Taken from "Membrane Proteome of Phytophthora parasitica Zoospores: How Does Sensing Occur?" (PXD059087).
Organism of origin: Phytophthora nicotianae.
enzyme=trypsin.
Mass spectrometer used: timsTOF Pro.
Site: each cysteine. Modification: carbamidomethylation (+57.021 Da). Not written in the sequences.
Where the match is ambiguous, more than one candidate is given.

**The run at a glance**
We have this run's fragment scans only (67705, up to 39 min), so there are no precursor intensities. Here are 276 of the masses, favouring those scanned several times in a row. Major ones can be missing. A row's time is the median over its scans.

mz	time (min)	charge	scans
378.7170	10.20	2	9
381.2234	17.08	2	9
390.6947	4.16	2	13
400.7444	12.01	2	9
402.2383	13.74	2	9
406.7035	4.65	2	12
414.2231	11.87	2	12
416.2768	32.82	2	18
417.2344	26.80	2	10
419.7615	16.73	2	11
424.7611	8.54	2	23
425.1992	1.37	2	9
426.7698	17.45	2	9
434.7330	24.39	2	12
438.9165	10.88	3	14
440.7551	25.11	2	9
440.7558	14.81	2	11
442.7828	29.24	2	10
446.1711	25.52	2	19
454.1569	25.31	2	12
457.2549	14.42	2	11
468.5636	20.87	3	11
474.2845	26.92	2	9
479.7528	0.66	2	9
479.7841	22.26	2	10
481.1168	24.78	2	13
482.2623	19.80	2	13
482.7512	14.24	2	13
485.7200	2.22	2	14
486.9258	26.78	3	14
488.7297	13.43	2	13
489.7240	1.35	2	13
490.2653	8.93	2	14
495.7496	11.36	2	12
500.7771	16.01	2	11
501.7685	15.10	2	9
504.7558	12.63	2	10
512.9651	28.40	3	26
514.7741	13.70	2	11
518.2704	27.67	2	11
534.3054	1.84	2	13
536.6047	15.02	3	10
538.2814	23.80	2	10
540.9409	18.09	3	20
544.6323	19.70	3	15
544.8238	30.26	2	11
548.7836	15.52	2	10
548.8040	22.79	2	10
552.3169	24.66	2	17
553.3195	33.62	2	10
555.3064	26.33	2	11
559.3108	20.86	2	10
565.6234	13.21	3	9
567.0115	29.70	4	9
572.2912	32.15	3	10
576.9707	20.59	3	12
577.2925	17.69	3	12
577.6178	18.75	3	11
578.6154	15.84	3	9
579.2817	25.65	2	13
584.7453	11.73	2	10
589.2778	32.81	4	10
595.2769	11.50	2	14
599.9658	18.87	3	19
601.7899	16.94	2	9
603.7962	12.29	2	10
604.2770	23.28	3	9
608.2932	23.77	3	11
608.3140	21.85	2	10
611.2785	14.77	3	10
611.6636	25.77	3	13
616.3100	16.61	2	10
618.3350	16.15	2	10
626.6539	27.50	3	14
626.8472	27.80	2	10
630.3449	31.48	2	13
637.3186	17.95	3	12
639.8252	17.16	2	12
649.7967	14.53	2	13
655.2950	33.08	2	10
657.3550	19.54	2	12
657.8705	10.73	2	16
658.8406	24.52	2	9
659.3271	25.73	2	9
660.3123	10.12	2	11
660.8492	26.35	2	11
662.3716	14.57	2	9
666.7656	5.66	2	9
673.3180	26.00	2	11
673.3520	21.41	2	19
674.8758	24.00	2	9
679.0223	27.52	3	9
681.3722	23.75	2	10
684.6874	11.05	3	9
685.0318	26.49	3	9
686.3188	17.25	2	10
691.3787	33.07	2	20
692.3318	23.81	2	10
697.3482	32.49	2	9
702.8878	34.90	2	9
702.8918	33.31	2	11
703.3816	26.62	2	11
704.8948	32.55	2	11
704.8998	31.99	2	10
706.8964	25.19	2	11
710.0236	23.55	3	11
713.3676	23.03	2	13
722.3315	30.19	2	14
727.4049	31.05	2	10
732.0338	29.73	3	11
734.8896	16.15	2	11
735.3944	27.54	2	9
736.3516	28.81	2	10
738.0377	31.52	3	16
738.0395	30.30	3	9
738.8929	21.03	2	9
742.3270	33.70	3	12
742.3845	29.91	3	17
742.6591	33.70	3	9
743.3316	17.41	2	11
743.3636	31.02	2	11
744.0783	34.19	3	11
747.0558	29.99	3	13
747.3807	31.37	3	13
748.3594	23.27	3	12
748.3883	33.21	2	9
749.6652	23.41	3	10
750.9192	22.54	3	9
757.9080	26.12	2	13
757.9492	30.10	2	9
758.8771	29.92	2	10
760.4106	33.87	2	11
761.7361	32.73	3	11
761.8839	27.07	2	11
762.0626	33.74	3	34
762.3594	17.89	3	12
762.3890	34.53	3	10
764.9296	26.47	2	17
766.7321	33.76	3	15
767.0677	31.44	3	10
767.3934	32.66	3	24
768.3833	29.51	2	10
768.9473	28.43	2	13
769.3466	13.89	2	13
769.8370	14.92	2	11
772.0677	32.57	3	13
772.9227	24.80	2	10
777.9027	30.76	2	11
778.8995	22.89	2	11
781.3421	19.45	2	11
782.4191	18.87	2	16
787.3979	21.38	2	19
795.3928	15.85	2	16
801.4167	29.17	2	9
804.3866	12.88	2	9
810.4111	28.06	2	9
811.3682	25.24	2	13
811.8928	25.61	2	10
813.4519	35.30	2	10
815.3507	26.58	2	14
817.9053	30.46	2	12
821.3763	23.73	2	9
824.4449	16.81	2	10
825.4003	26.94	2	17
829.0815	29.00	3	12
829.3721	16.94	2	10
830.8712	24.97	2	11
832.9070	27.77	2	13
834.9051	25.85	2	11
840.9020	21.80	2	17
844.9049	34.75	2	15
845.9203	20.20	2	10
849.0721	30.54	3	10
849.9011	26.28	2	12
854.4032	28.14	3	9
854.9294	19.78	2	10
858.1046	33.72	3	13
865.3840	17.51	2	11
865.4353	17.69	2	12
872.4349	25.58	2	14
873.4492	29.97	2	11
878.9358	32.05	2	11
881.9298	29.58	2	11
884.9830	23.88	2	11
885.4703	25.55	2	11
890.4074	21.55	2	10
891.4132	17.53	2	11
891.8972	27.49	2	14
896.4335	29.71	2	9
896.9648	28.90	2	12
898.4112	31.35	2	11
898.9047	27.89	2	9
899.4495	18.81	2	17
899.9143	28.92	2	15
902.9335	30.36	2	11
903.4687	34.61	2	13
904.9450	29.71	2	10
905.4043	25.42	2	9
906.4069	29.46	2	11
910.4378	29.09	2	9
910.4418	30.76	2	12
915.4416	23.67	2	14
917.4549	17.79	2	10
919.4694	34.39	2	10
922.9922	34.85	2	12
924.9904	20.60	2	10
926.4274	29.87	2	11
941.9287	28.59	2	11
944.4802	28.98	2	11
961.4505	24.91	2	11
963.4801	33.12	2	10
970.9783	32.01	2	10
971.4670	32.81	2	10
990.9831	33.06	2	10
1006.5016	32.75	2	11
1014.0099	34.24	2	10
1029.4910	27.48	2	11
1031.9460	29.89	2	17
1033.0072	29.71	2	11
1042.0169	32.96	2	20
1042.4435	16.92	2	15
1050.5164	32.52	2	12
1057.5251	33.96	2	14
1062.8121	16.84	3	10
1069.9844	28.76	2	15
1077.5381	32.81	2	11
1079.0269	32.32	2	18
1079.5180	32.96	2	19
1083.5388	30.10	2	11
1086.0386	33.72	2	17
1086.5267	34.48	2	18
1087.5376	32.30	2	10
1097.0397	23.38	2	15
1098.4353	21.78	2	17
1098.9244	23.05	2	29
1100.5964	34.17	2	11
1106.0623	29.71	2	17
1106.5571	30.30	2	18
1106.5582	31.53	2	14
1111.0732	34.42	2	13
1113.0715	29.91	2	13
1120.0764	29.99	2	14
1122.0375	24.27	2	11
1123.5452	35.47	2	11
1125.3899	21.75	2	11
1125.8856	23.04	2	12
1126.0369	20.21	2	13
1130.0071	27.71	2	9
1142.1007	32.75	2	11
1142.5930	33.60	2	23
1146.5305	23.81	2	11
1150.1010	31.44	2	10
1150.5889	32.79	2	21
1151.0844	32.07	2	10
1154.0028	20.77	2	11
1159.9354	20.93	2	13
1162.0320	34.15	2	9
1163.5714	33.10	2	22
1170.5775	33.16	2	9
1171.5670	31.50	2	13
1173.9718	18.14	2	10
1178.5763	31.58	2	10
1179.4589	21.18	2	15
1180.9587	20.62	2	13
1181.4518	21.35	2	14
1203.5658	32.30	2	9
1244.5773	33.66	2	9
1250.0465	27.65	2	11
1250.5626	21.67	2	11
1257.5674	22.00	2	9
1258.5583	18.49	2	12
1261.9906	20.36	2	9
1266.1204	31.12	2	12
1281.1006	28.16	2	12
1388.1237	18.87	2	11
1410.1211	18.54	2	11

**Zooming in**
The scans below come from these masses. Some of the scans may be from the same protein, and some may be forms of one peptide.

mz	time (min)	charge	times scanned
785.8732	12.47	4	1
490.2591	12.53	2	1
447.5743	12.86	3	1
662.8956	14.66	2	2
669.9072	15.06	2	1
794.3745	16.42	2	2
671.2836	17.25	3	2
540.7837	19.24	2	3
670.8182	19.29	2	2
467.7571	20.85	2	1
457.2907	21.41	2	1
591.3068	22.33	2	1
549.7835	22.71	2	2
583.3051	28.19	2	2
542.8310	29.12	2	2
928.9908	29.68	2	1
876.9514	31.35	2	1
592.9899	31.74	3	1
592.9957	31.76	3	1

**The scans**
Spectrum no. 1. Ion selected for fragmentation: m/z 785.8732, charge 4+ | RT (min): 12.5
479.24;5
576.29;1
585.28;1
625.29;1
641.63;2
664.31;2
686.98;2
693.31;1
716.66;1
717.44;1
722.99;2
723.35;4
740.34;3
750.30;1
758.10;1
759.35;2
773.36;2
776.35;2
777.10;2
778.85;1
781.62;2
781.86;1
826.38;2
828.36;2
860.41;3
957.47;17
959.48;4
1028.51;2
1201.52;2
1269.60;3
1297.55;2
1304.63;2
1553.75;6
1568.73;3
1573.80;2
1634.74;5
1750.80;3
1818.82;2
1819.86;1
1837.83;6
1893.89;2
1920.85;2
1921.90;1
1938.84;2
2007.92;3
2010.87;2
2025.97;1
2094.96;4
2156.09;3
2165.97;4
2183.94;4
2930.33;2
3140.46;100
Top candidate: LPAVKDDEDHETEATVSTSSAPTSTHEASK
How sure: good
Identified fragments: 759.35 [y7], 860.41 [y8], 957.47 [y9], 479.24 [y9++], 1028.51 [y10], 1201.52 [y23++], 2930.33 [y28], 625.29 [b11++], 740.34 [b13++], 826.38 [b15++], 1750.80 [b16], 1837.83 [b17], 1634.74 [b15-NH3], 1819.86 [b17-H2O], 1920.85 [b18-H2O], 1921.90 [b18-NH3], 2007.92 [b19-H2O], 2094.96 [b20-H2O], 2165.97 [b21-H2O], 781.62 [parent-NH3++++], 3140.46 [parent]

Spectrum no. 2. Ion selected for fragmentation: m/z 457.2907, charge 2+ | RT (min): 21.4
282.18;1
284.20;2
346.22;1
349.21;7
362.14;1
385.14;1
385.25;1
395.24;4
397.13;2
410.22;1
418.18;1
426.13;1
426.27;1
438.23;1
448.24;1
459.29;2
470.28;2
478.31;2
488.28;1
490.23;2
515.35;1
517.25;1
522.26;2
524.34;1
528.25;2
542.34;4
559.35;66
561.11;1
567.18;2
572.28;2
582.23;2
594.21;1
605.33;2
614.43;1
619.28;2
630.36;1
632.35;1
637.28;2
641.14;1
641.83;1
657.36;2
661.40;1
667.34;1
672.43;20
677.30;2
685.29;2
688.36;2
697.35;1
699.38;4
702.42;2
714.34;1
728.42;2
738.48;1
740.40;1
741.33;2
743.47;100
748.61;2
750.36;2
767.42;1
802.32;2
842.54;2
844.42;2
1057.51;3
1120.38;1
Top candidate: AVALPITTK
How sure: firm
Identified fragments: 349.21 [y3], 559.35 [y5], 672.43 [y6], 743.47 [y7], 842.54 [y8]

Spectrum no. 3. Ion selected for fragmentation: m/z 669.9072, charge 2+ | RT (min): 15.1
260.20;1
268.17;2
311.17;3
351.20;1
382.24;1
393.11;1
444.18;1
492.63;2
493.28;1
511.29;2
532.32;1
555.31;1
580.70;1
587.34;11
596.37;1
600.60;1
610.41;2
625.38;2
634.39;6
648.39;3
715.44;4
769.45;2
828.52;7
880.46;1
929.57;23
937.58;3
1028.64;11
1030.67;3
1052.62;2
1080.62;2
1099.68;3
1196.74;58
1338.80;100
Top candidate: AAPAVTLKPTE(+14.02)VK
How sure: tentative
Lower-ranked matches: AAPAVTLKPTEVK(+14.02) (speculative)
Same sequence; the site is what is uncertain.
Identified fragments under the best match: 587.34 [y5], 715.44 [y6], 828.52 [y7], 929.57 [y8], 1028.64 [y9], 1099.68 [y10], 1196.74 [y11], 634.39 [y12++], 311.17 [b4], 511.29 [b6], 625.38 [y12-H2O++], 493.28 [b6-H2O], 1338.80 [parent], 268.17 [int PAV]

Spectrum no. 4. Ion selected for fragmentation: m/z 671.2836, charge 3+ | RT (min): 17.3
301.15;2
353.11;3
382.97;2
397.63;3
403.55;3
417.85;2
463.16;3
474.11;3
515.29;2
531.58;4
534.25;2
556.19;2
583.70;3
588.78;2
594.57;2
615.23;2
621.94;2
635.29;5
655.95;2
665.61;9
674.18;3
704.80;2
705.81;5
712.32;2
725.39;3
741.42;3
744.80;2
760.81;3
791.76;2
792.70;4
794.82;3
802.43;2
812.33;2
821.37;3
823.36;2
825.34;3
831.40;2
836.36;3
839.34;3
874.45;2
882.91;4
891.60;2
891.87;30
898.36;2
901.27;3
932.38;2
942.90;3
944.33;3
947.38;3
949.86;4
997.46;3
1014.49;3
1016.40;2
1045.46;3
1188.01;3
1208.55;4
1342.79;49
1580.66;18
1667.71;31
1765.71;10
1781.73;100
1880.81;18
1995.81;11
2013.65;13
Top candidate: MVNSGDEAYSHWTEEEK
How sure: firm
Identified fragments: 534.25 [y4], 635.29 [y5], 821.37 [y6], 1045.46 [y8], 1208.55 [y9], 704.80 [y11++], 1580.66 [y13], 1667.71 [y14], 1781.73 [y15], 1880.81 [y16], 825.34 [y14-H2O++], 932.38 [y16-NH3++], 665.61 [parent-NH3+++]

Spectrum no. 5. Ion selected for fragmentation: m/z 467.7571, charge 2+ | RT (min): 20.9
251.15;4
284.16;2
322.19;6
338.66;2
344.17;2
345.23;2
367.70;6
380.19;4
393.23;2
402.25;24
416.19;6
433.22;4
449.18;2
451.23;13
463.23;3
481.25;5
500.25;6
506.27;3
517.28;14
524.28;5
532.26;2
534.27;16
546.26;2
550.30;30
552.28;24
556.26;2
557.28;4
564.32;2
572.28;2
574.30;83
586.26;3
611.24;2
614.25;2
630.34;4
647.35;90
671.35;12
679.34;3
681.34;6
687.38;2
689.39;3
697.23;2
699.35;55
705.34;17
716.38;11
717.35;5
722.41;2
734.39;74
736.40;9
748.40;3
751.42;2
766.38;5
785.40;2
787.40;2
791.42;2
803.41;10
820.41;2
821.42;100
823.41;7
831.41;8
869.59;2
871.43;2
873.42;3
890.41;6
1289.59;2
Top candidate: LSSPVEFR
How sure: firm
Identified fragments: 322.19 [y2], 451.23 [y3], 550.30 [y4], 647.35 [y5], 734.39 [y6], 367.70 [y6++], 821.42 [y7], 433.22 [y3-H2O], 716.38 [y6-H2O], 803.41 [y7-H2O], 284.16 [int SPV]

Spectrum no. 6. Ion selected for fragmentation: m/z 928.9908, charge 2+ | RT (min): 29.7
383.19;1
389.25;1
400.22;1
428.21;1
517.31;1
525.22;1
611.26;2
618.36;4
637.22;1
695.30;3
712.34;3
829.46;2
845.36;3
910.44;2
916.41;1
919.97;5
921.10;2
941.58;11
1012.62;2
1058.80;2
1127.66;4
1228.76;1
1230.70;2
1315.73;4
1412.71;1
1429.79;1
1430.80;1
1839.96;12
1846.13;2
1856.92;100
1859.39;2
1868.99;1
Top candidate: QADLNSTDAPIITSAAIR
How sure: good
Identified fragments: 517.31 [y5], 618.36 [y6], 941.58 [y9], 1012.62 [y10], 1127.66 [y11], 1315.73 [y13], 1429.79 [y14], 829.46 [y16++], 428.21 [b4], 845.36 [b8], 916.41 [b9], 525.22 [b5-NH3], 712.34 [b7-H2O], 400.22 [a4], 919.97 [parent-H2O++], 1430.80 [y14 M+1]

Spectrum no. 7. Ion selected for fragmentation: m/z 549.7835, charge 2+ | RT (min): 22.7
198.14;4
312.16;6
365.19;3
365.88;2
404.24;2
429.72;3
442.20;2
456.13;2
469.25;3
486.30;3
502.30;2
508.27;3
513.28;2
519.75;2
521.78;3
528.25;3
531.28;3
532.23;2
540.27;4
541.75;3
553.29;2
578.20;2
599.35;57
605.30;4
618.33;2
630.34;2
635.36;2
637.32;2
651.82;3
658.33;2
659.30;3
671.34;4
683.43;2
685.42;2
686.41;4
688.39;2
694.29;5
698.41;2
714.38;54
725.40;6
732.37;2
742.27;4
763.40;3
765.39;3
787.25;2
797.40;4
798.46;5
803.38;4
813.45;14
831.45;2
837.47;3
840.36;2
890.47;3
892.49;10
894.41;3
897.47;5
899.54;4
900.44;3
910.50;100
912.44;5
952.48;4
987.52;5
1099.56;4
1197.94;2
Top candidate: GMPVDPVEVR
How sure: firm
Identified fragments: 502.30 [y4], 599.35 [y5], 714.38 [y6], 813.45 [y7], 910.50 [y8], 892.49 [y8-H2O], 312.16 [int PVD], 637.32 [int PVDPVE]

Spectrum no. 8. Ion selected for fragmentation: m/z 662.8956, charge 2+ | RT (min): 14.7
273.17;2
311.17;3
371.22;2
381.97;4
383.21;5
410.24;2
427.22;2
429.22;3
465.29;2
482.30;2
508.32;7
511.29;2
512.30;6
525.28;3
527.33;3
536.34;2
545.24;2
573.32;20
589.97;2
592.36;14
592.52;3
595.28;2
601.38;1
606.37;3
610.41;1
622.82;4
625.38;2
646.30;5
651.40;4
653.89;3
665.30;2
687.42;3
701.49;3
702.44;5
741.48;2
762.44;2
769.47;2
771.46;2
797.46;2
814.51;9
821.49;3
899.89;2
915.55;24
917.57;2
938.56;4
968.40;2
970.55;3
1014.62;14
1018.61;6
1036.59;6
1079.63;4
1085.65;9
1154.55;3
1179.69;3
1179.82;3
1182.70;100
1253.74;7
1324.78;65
Top candidate: AAPAVTLKPTEVK
How sure: firm
Identified fragments: 573.32 [y5], 814.51 [y7], 915.55 [y8], 1014.62 [y9], 1085.65 [y10], 1182.70 [y11], 1253.74 [y12], 311.17 [b4], 410.24 [b5], 511.29 [b6], 1079.63 [b11], 606.37 [b7-H2O], 653.89 [parent-H2O++], 1324.78 [parent], 427.22 [int PTEV], 482.30 [int PAVTL]

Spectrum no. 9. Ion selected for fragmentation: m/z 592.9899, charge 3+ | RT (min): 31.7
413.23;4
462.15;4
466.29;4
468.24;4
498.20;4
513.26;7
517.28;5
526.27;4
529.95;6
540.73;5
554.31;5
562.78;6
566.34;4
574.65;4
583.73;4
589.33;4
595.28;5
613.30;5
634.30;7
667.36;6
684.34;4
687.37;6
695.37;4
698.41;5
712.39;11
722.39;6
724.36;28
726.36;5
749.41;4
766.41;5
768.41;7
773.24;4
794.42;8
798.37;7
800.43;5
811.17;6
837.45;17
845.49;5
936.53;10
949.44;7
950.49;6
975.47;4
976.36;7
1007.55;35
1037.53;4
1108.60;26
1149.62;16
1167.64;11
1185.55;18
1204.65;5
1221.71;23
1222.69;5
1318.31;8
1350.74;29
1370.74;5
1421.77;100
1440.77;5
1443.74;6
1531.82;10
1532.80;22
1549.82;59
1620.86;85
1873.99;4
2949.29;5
Top candidate: GVAQAELTAVLEEYKR
How sure: firm
Identified fragments: 724.36 [y5], 837.45 [y6], 936.53 [y7], 1007.55 [y8], 1108.60 [y9], 1350.74 [y11], 1421.77 [y12], 1549.82 [y13], 517.28 [y13+++], 1620.86 [y14], 1204.65 [y10-NH3], 667.36 [y11-NH3++], 1531.82 [y13-H2O], 1532.80 [y13-NH3], 766.41 [y13-H2O++]

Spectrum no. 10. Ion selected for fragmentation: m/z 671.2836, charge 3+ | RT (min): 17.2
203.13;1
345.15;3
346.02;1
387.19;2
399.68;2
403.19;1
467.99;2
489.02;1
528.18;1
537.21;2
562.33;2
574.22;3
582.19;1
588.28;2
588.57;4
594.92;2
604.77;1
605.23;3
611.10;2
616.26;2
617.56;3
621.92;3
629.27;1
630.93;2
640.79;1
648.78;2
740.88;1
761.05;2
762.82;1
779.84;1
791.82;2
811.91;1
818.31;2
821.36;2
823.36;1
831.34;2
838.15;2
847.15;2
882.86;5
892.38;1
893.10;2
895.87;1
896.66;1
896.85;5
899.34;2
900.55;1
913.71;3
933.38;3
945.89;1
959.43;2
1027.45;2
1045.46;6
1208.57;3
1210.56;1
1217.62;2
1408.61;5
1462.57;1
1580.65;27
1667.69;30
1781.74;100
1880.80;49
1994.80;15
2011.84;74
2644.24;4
The same precursor as scan 4 and at about the same time. Recurring here: scan 4's y6, y8, y13, y14, y15 and y16.
Top candidate: MVNSGDEAYSHWTEEEK
How sure: firm
Identified fragments: 821.36 [y6], 1045.46 [y8], 604.77 [y9++], 1408.61 [y11], 1580.65 [y13], 1667.69 [y14], 1781.74 [y15], 1880.80 [y16], 345.15 [b3], 933.38 [b16++], 387.19 [y3-H2O], 1027.45 [y8-H2O], 882.86 [y15-NH3++], 2011.84 [parent]

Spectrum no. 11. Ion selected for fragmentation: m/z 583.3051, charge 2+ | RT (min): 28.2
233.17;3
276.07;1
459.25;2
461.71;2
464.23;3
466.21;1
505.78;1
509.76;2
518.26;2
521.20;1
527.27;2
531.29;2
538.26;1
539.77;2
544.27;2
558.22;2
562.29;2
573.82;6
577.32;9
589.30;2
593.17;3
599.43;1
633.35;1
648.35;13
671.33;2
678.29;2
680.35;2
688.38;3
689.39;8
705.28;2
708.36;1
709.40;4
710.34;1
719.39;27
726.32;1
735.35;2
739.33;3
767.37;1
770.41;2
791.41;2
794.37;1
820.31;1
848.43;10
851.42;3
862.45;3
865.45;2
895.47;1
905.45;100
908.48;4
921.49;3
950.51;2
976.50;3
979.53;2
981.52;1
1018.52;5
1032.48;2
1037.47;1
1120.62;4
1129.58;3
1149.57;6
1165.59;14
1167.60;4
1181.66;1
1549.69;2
Top candidate: FIGEAAISMAR
How sure: firm
Identified fragments: 464.23 [y4], 577.32 [y5], 648.35 [y6], 719.39 [y7], 848.43 [y8], 905.45 [y9], 1018.52 [y10], 509.76 [y10++], 518.26 [b5], 589.30 [b6], 233.17 [a2]

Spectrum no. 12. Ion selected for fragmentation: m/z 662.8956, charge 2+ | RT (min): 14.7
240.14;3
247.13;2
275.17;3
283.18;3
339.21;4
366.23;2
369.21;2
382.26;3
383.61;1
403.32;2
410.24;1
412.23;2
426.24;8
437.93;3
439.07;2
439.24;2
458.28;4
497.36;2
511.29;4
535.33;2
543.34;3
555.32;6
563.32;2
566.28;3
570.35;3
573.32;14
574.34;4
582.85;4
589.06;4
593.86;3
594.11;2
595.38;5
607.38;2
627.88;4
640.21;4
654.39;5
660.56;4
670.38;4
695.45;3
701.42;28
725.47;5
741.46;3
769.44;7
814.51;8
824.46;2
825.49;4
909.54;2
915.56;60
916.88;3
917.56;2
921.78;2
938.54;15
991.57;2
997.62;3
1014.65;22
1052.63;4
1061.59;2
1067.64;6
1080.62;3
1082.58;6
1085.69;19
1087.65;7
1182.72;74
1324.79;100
Same precursor as scan 8 and at about the same time. Shared peaks include scan 8's b5, b6, y5, y7, y8 and y11.
Top candidate: AAPAVTLKPTEVK
How sure: firm
Identified fragments: 573.32 [y5], 701.42 [y6], 814.51 [y7], 915.56 [y8], 458.28 [y8++], 543.34 [y10++], 1182.72 [y11], 410.24 [b5], 511.29 [b6], 555.32 [y5-H2O], 582.85 [y11-H2O++], 654.39 [parent-NH3++], 1324.79 [parent]

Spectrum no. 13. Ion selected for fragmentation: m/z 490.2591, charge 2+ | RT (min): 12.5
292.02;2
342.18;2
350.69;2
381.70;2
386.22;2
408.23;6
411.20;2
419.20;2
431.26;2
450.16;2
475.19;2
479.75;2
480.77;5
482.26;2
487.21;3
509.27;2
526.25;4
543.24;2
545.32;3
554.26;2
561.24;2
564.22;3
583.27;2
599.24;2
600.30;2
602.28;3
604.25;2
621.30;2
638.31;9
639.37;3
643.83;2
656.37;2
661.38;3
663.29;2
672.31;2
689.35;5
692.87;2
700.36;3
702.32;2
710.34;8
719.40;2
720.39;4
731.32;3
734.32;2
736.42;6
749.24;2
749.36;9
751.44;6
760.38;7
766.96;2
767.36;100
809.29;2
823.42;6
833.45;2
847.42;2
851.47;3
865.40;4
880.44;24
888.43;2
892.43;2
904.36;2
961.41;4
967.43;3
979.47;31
Top candidate: VIEETFNK
How sure: firm
Identified fragments: 408.23 [y3], 509.27 [y4], 638.31 [y5], 767.36 [y6], 880.44 [y7], 621.30 [y5-NH3], 749.36 [y6-H2O]

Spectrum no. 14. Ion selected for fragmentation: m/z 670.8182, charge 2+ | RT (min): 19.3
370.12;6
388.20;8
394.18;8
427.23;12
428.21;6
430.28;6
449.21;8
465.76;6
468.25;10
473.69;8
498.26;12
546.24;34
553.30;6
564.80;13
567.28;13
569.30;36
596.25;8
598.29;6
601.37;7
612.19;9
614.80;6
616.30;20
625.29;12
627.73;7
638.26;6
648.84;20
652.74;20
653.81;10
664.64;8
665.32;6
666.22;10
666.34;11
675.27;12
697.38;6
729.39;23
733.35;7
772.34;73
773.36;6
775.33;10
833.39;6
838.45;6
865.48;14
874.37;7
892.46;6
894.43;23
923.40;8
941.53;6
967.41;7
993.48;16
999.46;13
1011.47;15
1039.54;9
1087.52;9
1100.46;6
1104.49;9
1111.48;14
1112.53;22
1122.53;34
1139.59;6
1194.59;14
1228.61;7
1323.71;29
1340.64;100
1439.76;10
Top candidate: VETPAAPEPTEAE
How sure: firm
Identified fragments: 546.24 [y5], 675.27 [y6], 772.34 [y7], 1011.47 [y10], 1112.53 [y11], 427.23 [b4], 498.26 [b5], 569.30 [b6], 666.34 [b7], 993.48 [b10], 1122.53 [b11]

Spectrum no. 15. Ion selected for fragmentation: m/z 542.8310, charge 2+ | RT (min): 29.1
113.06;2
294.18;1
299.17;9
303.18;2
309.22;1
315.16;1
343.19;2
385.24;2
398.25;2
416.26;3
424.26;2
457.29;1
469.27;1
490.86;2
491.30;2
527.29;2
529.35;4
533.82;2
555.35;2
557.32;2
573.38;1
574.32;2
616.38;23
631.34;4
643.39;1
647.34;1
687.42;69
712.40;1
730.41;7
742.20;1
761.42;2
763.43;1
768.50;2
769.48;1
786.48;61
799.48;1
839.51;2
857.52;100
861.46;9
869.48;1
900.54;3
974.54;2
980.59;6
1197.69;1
Top candidate: NIAVASIIAGR
How sure: firm
Identified fragments: 303.18 [y3], 416.26 [y4], 529.35 [y5], 616.38 [y6], 687.42 [y7], 786.48 [y8], 857.52 [y9], 299.17 [b3], 469.27 [b5], 398.25 [y4-H2O], 385.24 [y8-NH3++], 839.51 [y9-H2O], 533.82 [parent-H2O++]

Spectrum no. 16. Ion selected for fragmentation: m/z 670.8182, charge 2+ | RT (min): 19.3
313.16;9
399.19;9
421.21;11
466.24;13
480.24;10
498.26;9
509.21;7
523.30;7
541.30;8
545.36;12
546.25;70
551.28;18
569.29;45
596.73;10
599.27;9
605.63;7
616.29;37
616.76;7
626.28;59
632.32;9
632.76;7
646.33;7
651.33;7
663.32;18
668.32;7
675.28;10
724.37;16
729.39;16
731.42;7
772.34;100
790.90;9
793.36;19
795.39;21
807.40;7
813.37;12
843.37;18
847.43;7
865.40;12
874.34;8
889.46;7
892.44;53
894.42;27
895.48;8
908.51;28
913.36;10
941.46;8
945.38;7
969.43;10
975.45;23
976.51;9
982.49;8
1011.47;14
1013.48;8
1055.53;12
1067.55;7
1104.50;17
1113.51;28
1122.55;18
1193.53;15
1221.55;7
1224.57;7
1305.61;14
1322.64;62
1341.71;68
The same precursor as scan 14 and at about the same time. The peaks in common include scan 14's b5, b6, b11, y5, y6, y7 and y10.
Top candidate: VETPAAPEPTEAE
How sure: firm
Identified fragments: 546.25 [y5], 675.28 [y6], 772.34 [y7], 843.37 [y8], 1011.47 [y10], 498.26 [b5], 569.29 [b6], 795.39 [b8], 892.44 [b9], 1122.55 [b11], 480.24 [b5-H2O], 551.28 [b6-H2O], 1104.50 [b11-H2O], 541.30 [a6], 399.19 [int ETPA]

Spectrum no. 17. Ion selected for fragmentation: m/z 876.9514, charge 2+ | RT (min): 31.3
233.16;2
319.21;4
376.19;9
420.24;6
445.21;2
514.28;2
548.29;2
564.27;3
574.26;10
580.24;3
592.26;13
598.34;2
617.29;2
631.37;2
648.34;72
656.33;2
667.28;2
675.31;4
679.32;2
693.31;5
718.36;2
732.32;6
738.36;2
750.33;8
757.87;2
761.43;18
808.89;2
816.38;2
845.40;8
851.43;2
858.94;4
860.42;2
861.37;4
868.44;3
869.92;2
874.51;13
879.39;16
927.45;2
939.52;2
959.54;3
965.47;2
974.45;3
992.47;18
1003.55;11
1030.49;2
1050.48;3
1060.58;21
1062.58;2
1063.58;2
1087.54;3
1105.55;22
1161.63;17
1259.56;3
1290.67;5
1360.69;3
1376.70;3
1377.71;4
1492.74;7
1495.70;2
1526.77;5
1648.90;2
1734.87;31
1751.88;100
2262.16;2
Top candidate: FIDSETGEIIPMTATK
How sure: good
Identified fragments: 420.24 [y4], 648.34 [y6], 761.43 [y7], 874.51 [y8], 1003.55 [y9], 1060.58 [y10], 1161.63 [y11], 1290.67 [y12], 1377.71 [y13], 1492.74 [y14], 376.19 [b3], 592.26 [b5], 693.31 [b6], 750.33 [b7], 879.39 [b8], 992.47 [b9], 1105.55 [b10], 1360.69 [y13-NH3], 738.36 [y14-NH3++], 445.21 [b4-H2O], 574.26 [b5-H2O], 675.31 [b6-H2O], 732.32 [b7-H2O], 861.37 [b8-H2O], 974.45 [b9-H2O], 1087.54 [b10-H2O], 233.16 [a2], 564.27 [a5], 868.44 [parent-NH3++]

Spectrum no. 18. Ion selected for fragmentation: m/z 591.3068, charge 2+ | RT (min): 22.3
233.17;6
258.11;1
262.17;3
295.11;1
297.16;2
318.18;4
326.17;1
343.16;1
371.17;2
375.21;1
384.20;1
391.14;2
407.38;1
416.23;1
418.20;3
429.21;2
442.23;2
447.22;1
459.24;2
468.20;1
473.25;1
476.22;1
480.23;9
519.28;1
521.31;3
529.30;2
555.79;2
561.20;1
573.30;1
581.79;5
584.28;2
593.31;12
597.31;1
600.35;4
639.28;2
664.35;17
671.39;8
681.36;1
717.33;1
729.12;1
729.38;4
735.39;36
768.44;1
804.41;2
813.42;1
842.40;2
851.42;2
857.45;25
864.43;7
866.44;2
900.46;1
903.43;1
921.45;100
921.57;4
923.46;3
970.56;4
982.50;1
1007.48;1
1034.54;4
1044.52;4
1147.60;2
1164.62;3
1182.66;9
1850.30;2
Compared with scan 11, this peptide measures about 16.00 Da heavier. Moved by the same mass: scan 11's y4 to 480.23, y5 to 593.31, y6 to 664.35, y7 to 735.39, y8 to 864.43.
Top candidate: FIGEAAISM(+15.99)AR
How sure: firm
Identified fragments: 480.23 [y4], 593.31 [y5], 297.16 [y5++], 664.35 [y6], 735.39 [y7], 864.43 [y8], 921.45 [y9], 1034.54 [y10], 318.18 [b3], 447.22 [b4], 1007.48 [b10], 416.23 [y4-CH4SO], 600.35 [y6-CH4SO], 857.45 [y9-CH4SO], 903.43 [y9-H2O], 429.21 [b4-H2O], 233.17 [a2], 258.11 [int GEA]

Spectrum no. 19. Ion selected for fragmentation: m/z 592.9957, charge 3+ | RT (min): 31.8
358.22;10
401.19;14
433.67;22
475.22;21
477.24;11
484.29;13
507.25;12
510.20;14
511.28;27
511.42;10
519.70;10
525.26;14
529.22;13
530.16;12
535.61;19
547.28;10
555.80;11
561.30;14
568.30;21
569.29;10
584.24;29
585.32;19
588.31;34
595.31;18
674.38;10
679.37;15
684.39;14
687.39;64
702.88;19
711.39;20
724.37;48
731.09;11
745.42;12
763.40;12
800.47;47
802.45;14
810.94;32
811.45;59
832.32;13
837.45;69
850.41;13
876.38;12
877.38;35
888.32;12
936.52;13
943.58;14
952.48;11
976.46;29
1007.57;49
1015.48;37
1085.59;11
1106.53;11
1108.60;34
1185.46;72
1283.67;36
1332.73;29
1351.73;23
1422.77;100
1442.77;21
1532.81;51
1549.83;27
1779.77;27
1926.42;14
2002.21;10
The same precursor as scan 9 and at about the same time. Recurring here: scan 9's y5, y6, y7, y8, y9 and y13.
Top candidate: GVAQAELTAVLEEYKR
How sure: good
Identified fragments: 724.37 [y5], 837.45 [y6], 936.52 [y7], 1007.57 [y8], 1108.60 [y9], 711.39 [y12++], 1549.83 [y13], 810.94 [y14++], 1332.73 [y11-H2O], 702.88 [y12-NH3++], 1532.81 [y13-NH3]

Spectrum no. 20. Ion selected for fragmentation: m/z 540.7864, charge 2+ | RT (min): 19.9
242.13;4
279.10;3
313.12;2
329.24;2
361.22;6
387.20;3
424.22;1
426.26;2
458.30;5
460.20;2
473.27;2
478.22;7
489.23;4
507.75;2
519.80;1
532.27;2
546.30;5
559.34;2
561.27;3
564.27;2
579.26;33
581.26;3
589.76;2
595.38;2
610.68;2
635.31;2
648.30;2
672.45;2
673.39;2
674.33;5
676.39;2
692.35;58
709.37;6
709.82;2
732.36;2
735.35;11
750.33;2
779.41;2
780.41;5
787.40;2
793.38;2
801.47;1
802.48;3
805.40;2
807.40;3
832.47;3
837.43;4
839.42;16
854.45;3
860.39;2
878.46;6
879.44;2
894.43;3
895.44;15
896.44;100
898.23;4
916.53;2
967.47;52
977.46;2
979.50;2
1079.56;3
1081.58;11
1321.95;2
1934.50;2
Top candidate: LAGFITSDEK
How sure: firm
Identified fragments: 478.22 [y4], 579.26 [y5], 692.35 [y6], 839.42 [y7], 896.44 [y8], 967.47 [y9], 805.40 [b8], 460.20 [y4-H2O], 674.33 [y6-H2O], 787.40 [b8-H2O], 532.27 [parent-NH3++]

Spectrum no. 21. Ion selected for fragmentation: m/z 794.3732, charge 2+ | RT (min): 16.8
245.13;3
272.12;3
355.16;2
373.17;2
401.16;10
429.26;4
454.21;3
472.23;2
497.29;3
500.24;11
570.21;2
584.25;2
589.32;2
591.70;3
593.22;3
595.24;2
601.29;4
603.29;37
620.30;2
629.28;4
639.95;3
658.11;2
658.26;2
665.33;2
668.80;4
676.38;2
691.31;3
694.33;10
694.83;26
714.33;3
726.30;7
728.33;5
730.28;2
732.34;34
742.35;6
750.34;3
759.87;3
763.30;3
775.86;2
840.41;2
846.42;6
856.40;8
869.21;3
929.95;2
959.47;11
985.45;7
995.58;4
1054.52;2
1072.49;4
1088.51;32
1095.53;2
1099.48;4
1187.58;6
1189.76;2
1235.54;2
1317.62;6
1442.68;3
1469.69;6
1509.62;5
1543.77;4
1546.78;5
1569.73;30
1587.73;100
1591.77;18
Top candidate: AEAEVENLEPACGAK
How sure: firm
Identified fragments: 603.29 [y6], 732.34 [y7], 959.47 [y9], 1088.51 [y10], 1187.58 [y11], 694.33 [y13++], 272.12 [b3], 401.16 [b4], 500.24 [b5], 629.28 [b6], 856.40 [b8], 985.45 [b9], 714.33 [y7-H2O], 750.34 [y14-NH3++], 726.30 [b7-NH3], 373.17 [a4], 601.29 [a6], 1587.73 [parent]

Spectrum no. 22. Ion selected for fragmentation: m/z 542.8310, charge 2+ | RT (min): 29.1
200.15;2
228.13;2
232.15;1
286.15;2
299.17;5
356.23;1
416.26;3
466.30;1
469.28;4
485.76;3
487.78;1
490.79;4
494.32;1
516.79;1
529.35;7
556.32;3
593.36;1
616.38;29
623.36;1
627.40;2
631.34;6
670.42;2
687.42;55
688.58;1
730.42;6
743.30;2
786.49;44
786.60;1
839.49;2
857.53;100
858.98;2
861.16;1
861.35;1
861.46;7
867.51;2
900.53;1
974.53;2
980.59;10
The same precursor as scan 15 and at about the same time. The peaks in common include scan 15's b3, b5, y4, y5, y6, y7, y8 and y9.
Top candidate: NIAVASIIAGR
How sure: firm
Identified fragments: 416.26 [y4], 529.35 [y5], 616.38 [y6], 687.42 [y7], 786.49 [y8], 857.53 [y9], 228.13 [b2], 299.17 [b3], 469.28 [b5], 556.32 [b6], 286.15 [y3-NH3]

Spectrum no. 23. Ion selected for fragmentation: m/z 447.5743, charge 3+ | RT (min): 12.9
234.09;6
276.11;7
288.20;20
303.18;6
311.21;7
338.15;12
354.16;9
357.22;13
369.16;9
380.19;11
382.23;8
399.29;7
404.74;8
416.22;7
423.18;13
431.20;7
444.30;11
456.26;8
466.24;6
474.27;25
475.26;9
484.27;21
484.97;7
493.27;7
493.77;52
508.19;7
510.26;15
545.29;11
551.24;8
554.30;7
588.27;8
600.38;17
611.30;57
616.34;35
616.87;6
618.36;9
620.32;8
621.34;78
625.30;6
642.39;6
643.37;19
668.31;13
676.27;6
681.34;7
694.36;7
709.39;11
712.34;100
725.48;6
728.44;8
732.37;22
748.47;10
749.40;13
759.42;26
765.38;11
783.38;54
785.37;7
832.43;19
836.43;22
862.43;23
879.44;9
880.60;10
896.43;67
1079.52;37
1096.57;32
Top candidate: no confident match

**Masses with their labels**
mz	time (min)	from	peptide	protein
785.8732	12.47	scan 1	LPAVKDDEDHETEATVSTSSAPTSTHEASK	Uncharacterized protein (W2NBC3)
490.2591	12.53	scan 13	VIEETFNK	Heat shock 70 kDa protein 14 (W2HGD2)
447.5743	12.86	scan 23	no label	-
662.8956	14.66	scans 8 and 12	AAPAVTLKPTEVK	Uncharacterized protein (W2NBC3)
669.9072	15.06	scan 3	AAPAVTLKPTE(+14.02)VK (only a guess)	Uncharacterized protein (W2NBC3), if the peptide is right
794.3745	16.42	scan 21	AEAEVENLEPACGAK	Uncharacterized protein (W2NBC3)
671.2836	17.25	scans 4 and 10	MVNSGDEAYSHWTEEEK	Heat shock 70 kDa protein 14 (W2HGD2)
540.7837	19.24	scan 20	LAGFITSDEK	Heat shock 70 kDa protein 14 (W2HGD2)
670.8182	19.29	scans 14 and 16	VETPAAPEPTEAE	Heat shock 70 kDa protein 14 (W2HGD2)
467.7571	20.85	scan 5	LSSPVEFR	Heat shock 70 kDa protein 14 (W2HGD2)
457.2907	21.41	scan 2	AVALPITTK	Heat shock 70 kDa protein 14 (W2HGD2)
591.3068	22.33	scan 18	FIGEAAISM(+15.99)AR	Heat shock 70 kDa protein 14 (W2HGD2)
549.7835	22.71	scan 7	GMPVDPVEVR	Cytochrome P450 (W2K3R8)
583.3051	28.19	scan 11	FIGEAAISMAR	Heat shock 70 kDa protein 14 (W2HGD2)
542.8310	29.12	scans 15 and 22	NIAVASIIAGR	Cytochrome P450 (W2K3R8)
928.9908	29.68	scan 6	QADLNSTDAPIITSAAIR	Heat shock 70 kDa protein 14 (W2HGD2)
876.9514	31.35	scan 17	FIDSETGEIIPMTATK	Cytochrome P450 (W2K3R8)
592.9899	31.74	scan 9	GVAQAELTAVLEEYKR	Heat shock 70 kDa protein 14 (W2HGD2)
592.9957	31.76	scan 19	GVAQAELTAVLEEYKR	Heat shock 70 kDa protein 14 (W2HGD2)

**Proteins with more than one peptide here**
- Scans 1, 8, 12 and 21: 3 peptides of Uncharacterized protein (L914_09155, W2NBC3). These scans cover residues 350-392 and 542-556 of its 560 residues. Scan 3 may belong here too.
- Scans 2, 4, 5, 6, 9, 10, 11, 13, 14, 16, 18, 19 and 20: 9 peptides of Heat shock 70 kDa protein 14 (AM587_10012328, W2HGD2). These scans cover residues 47-57, 601-608, 627-636, 673-680, 688-720, 741-758, 766-774 and 781-793 of its 809 residues.
- Scans 7, 15, 17 and 22: 3 peptides of Cytochrome P450 (L917_19646, W2K3R8). These scans cover residues 306-326 and 445-460 of its 523 residues.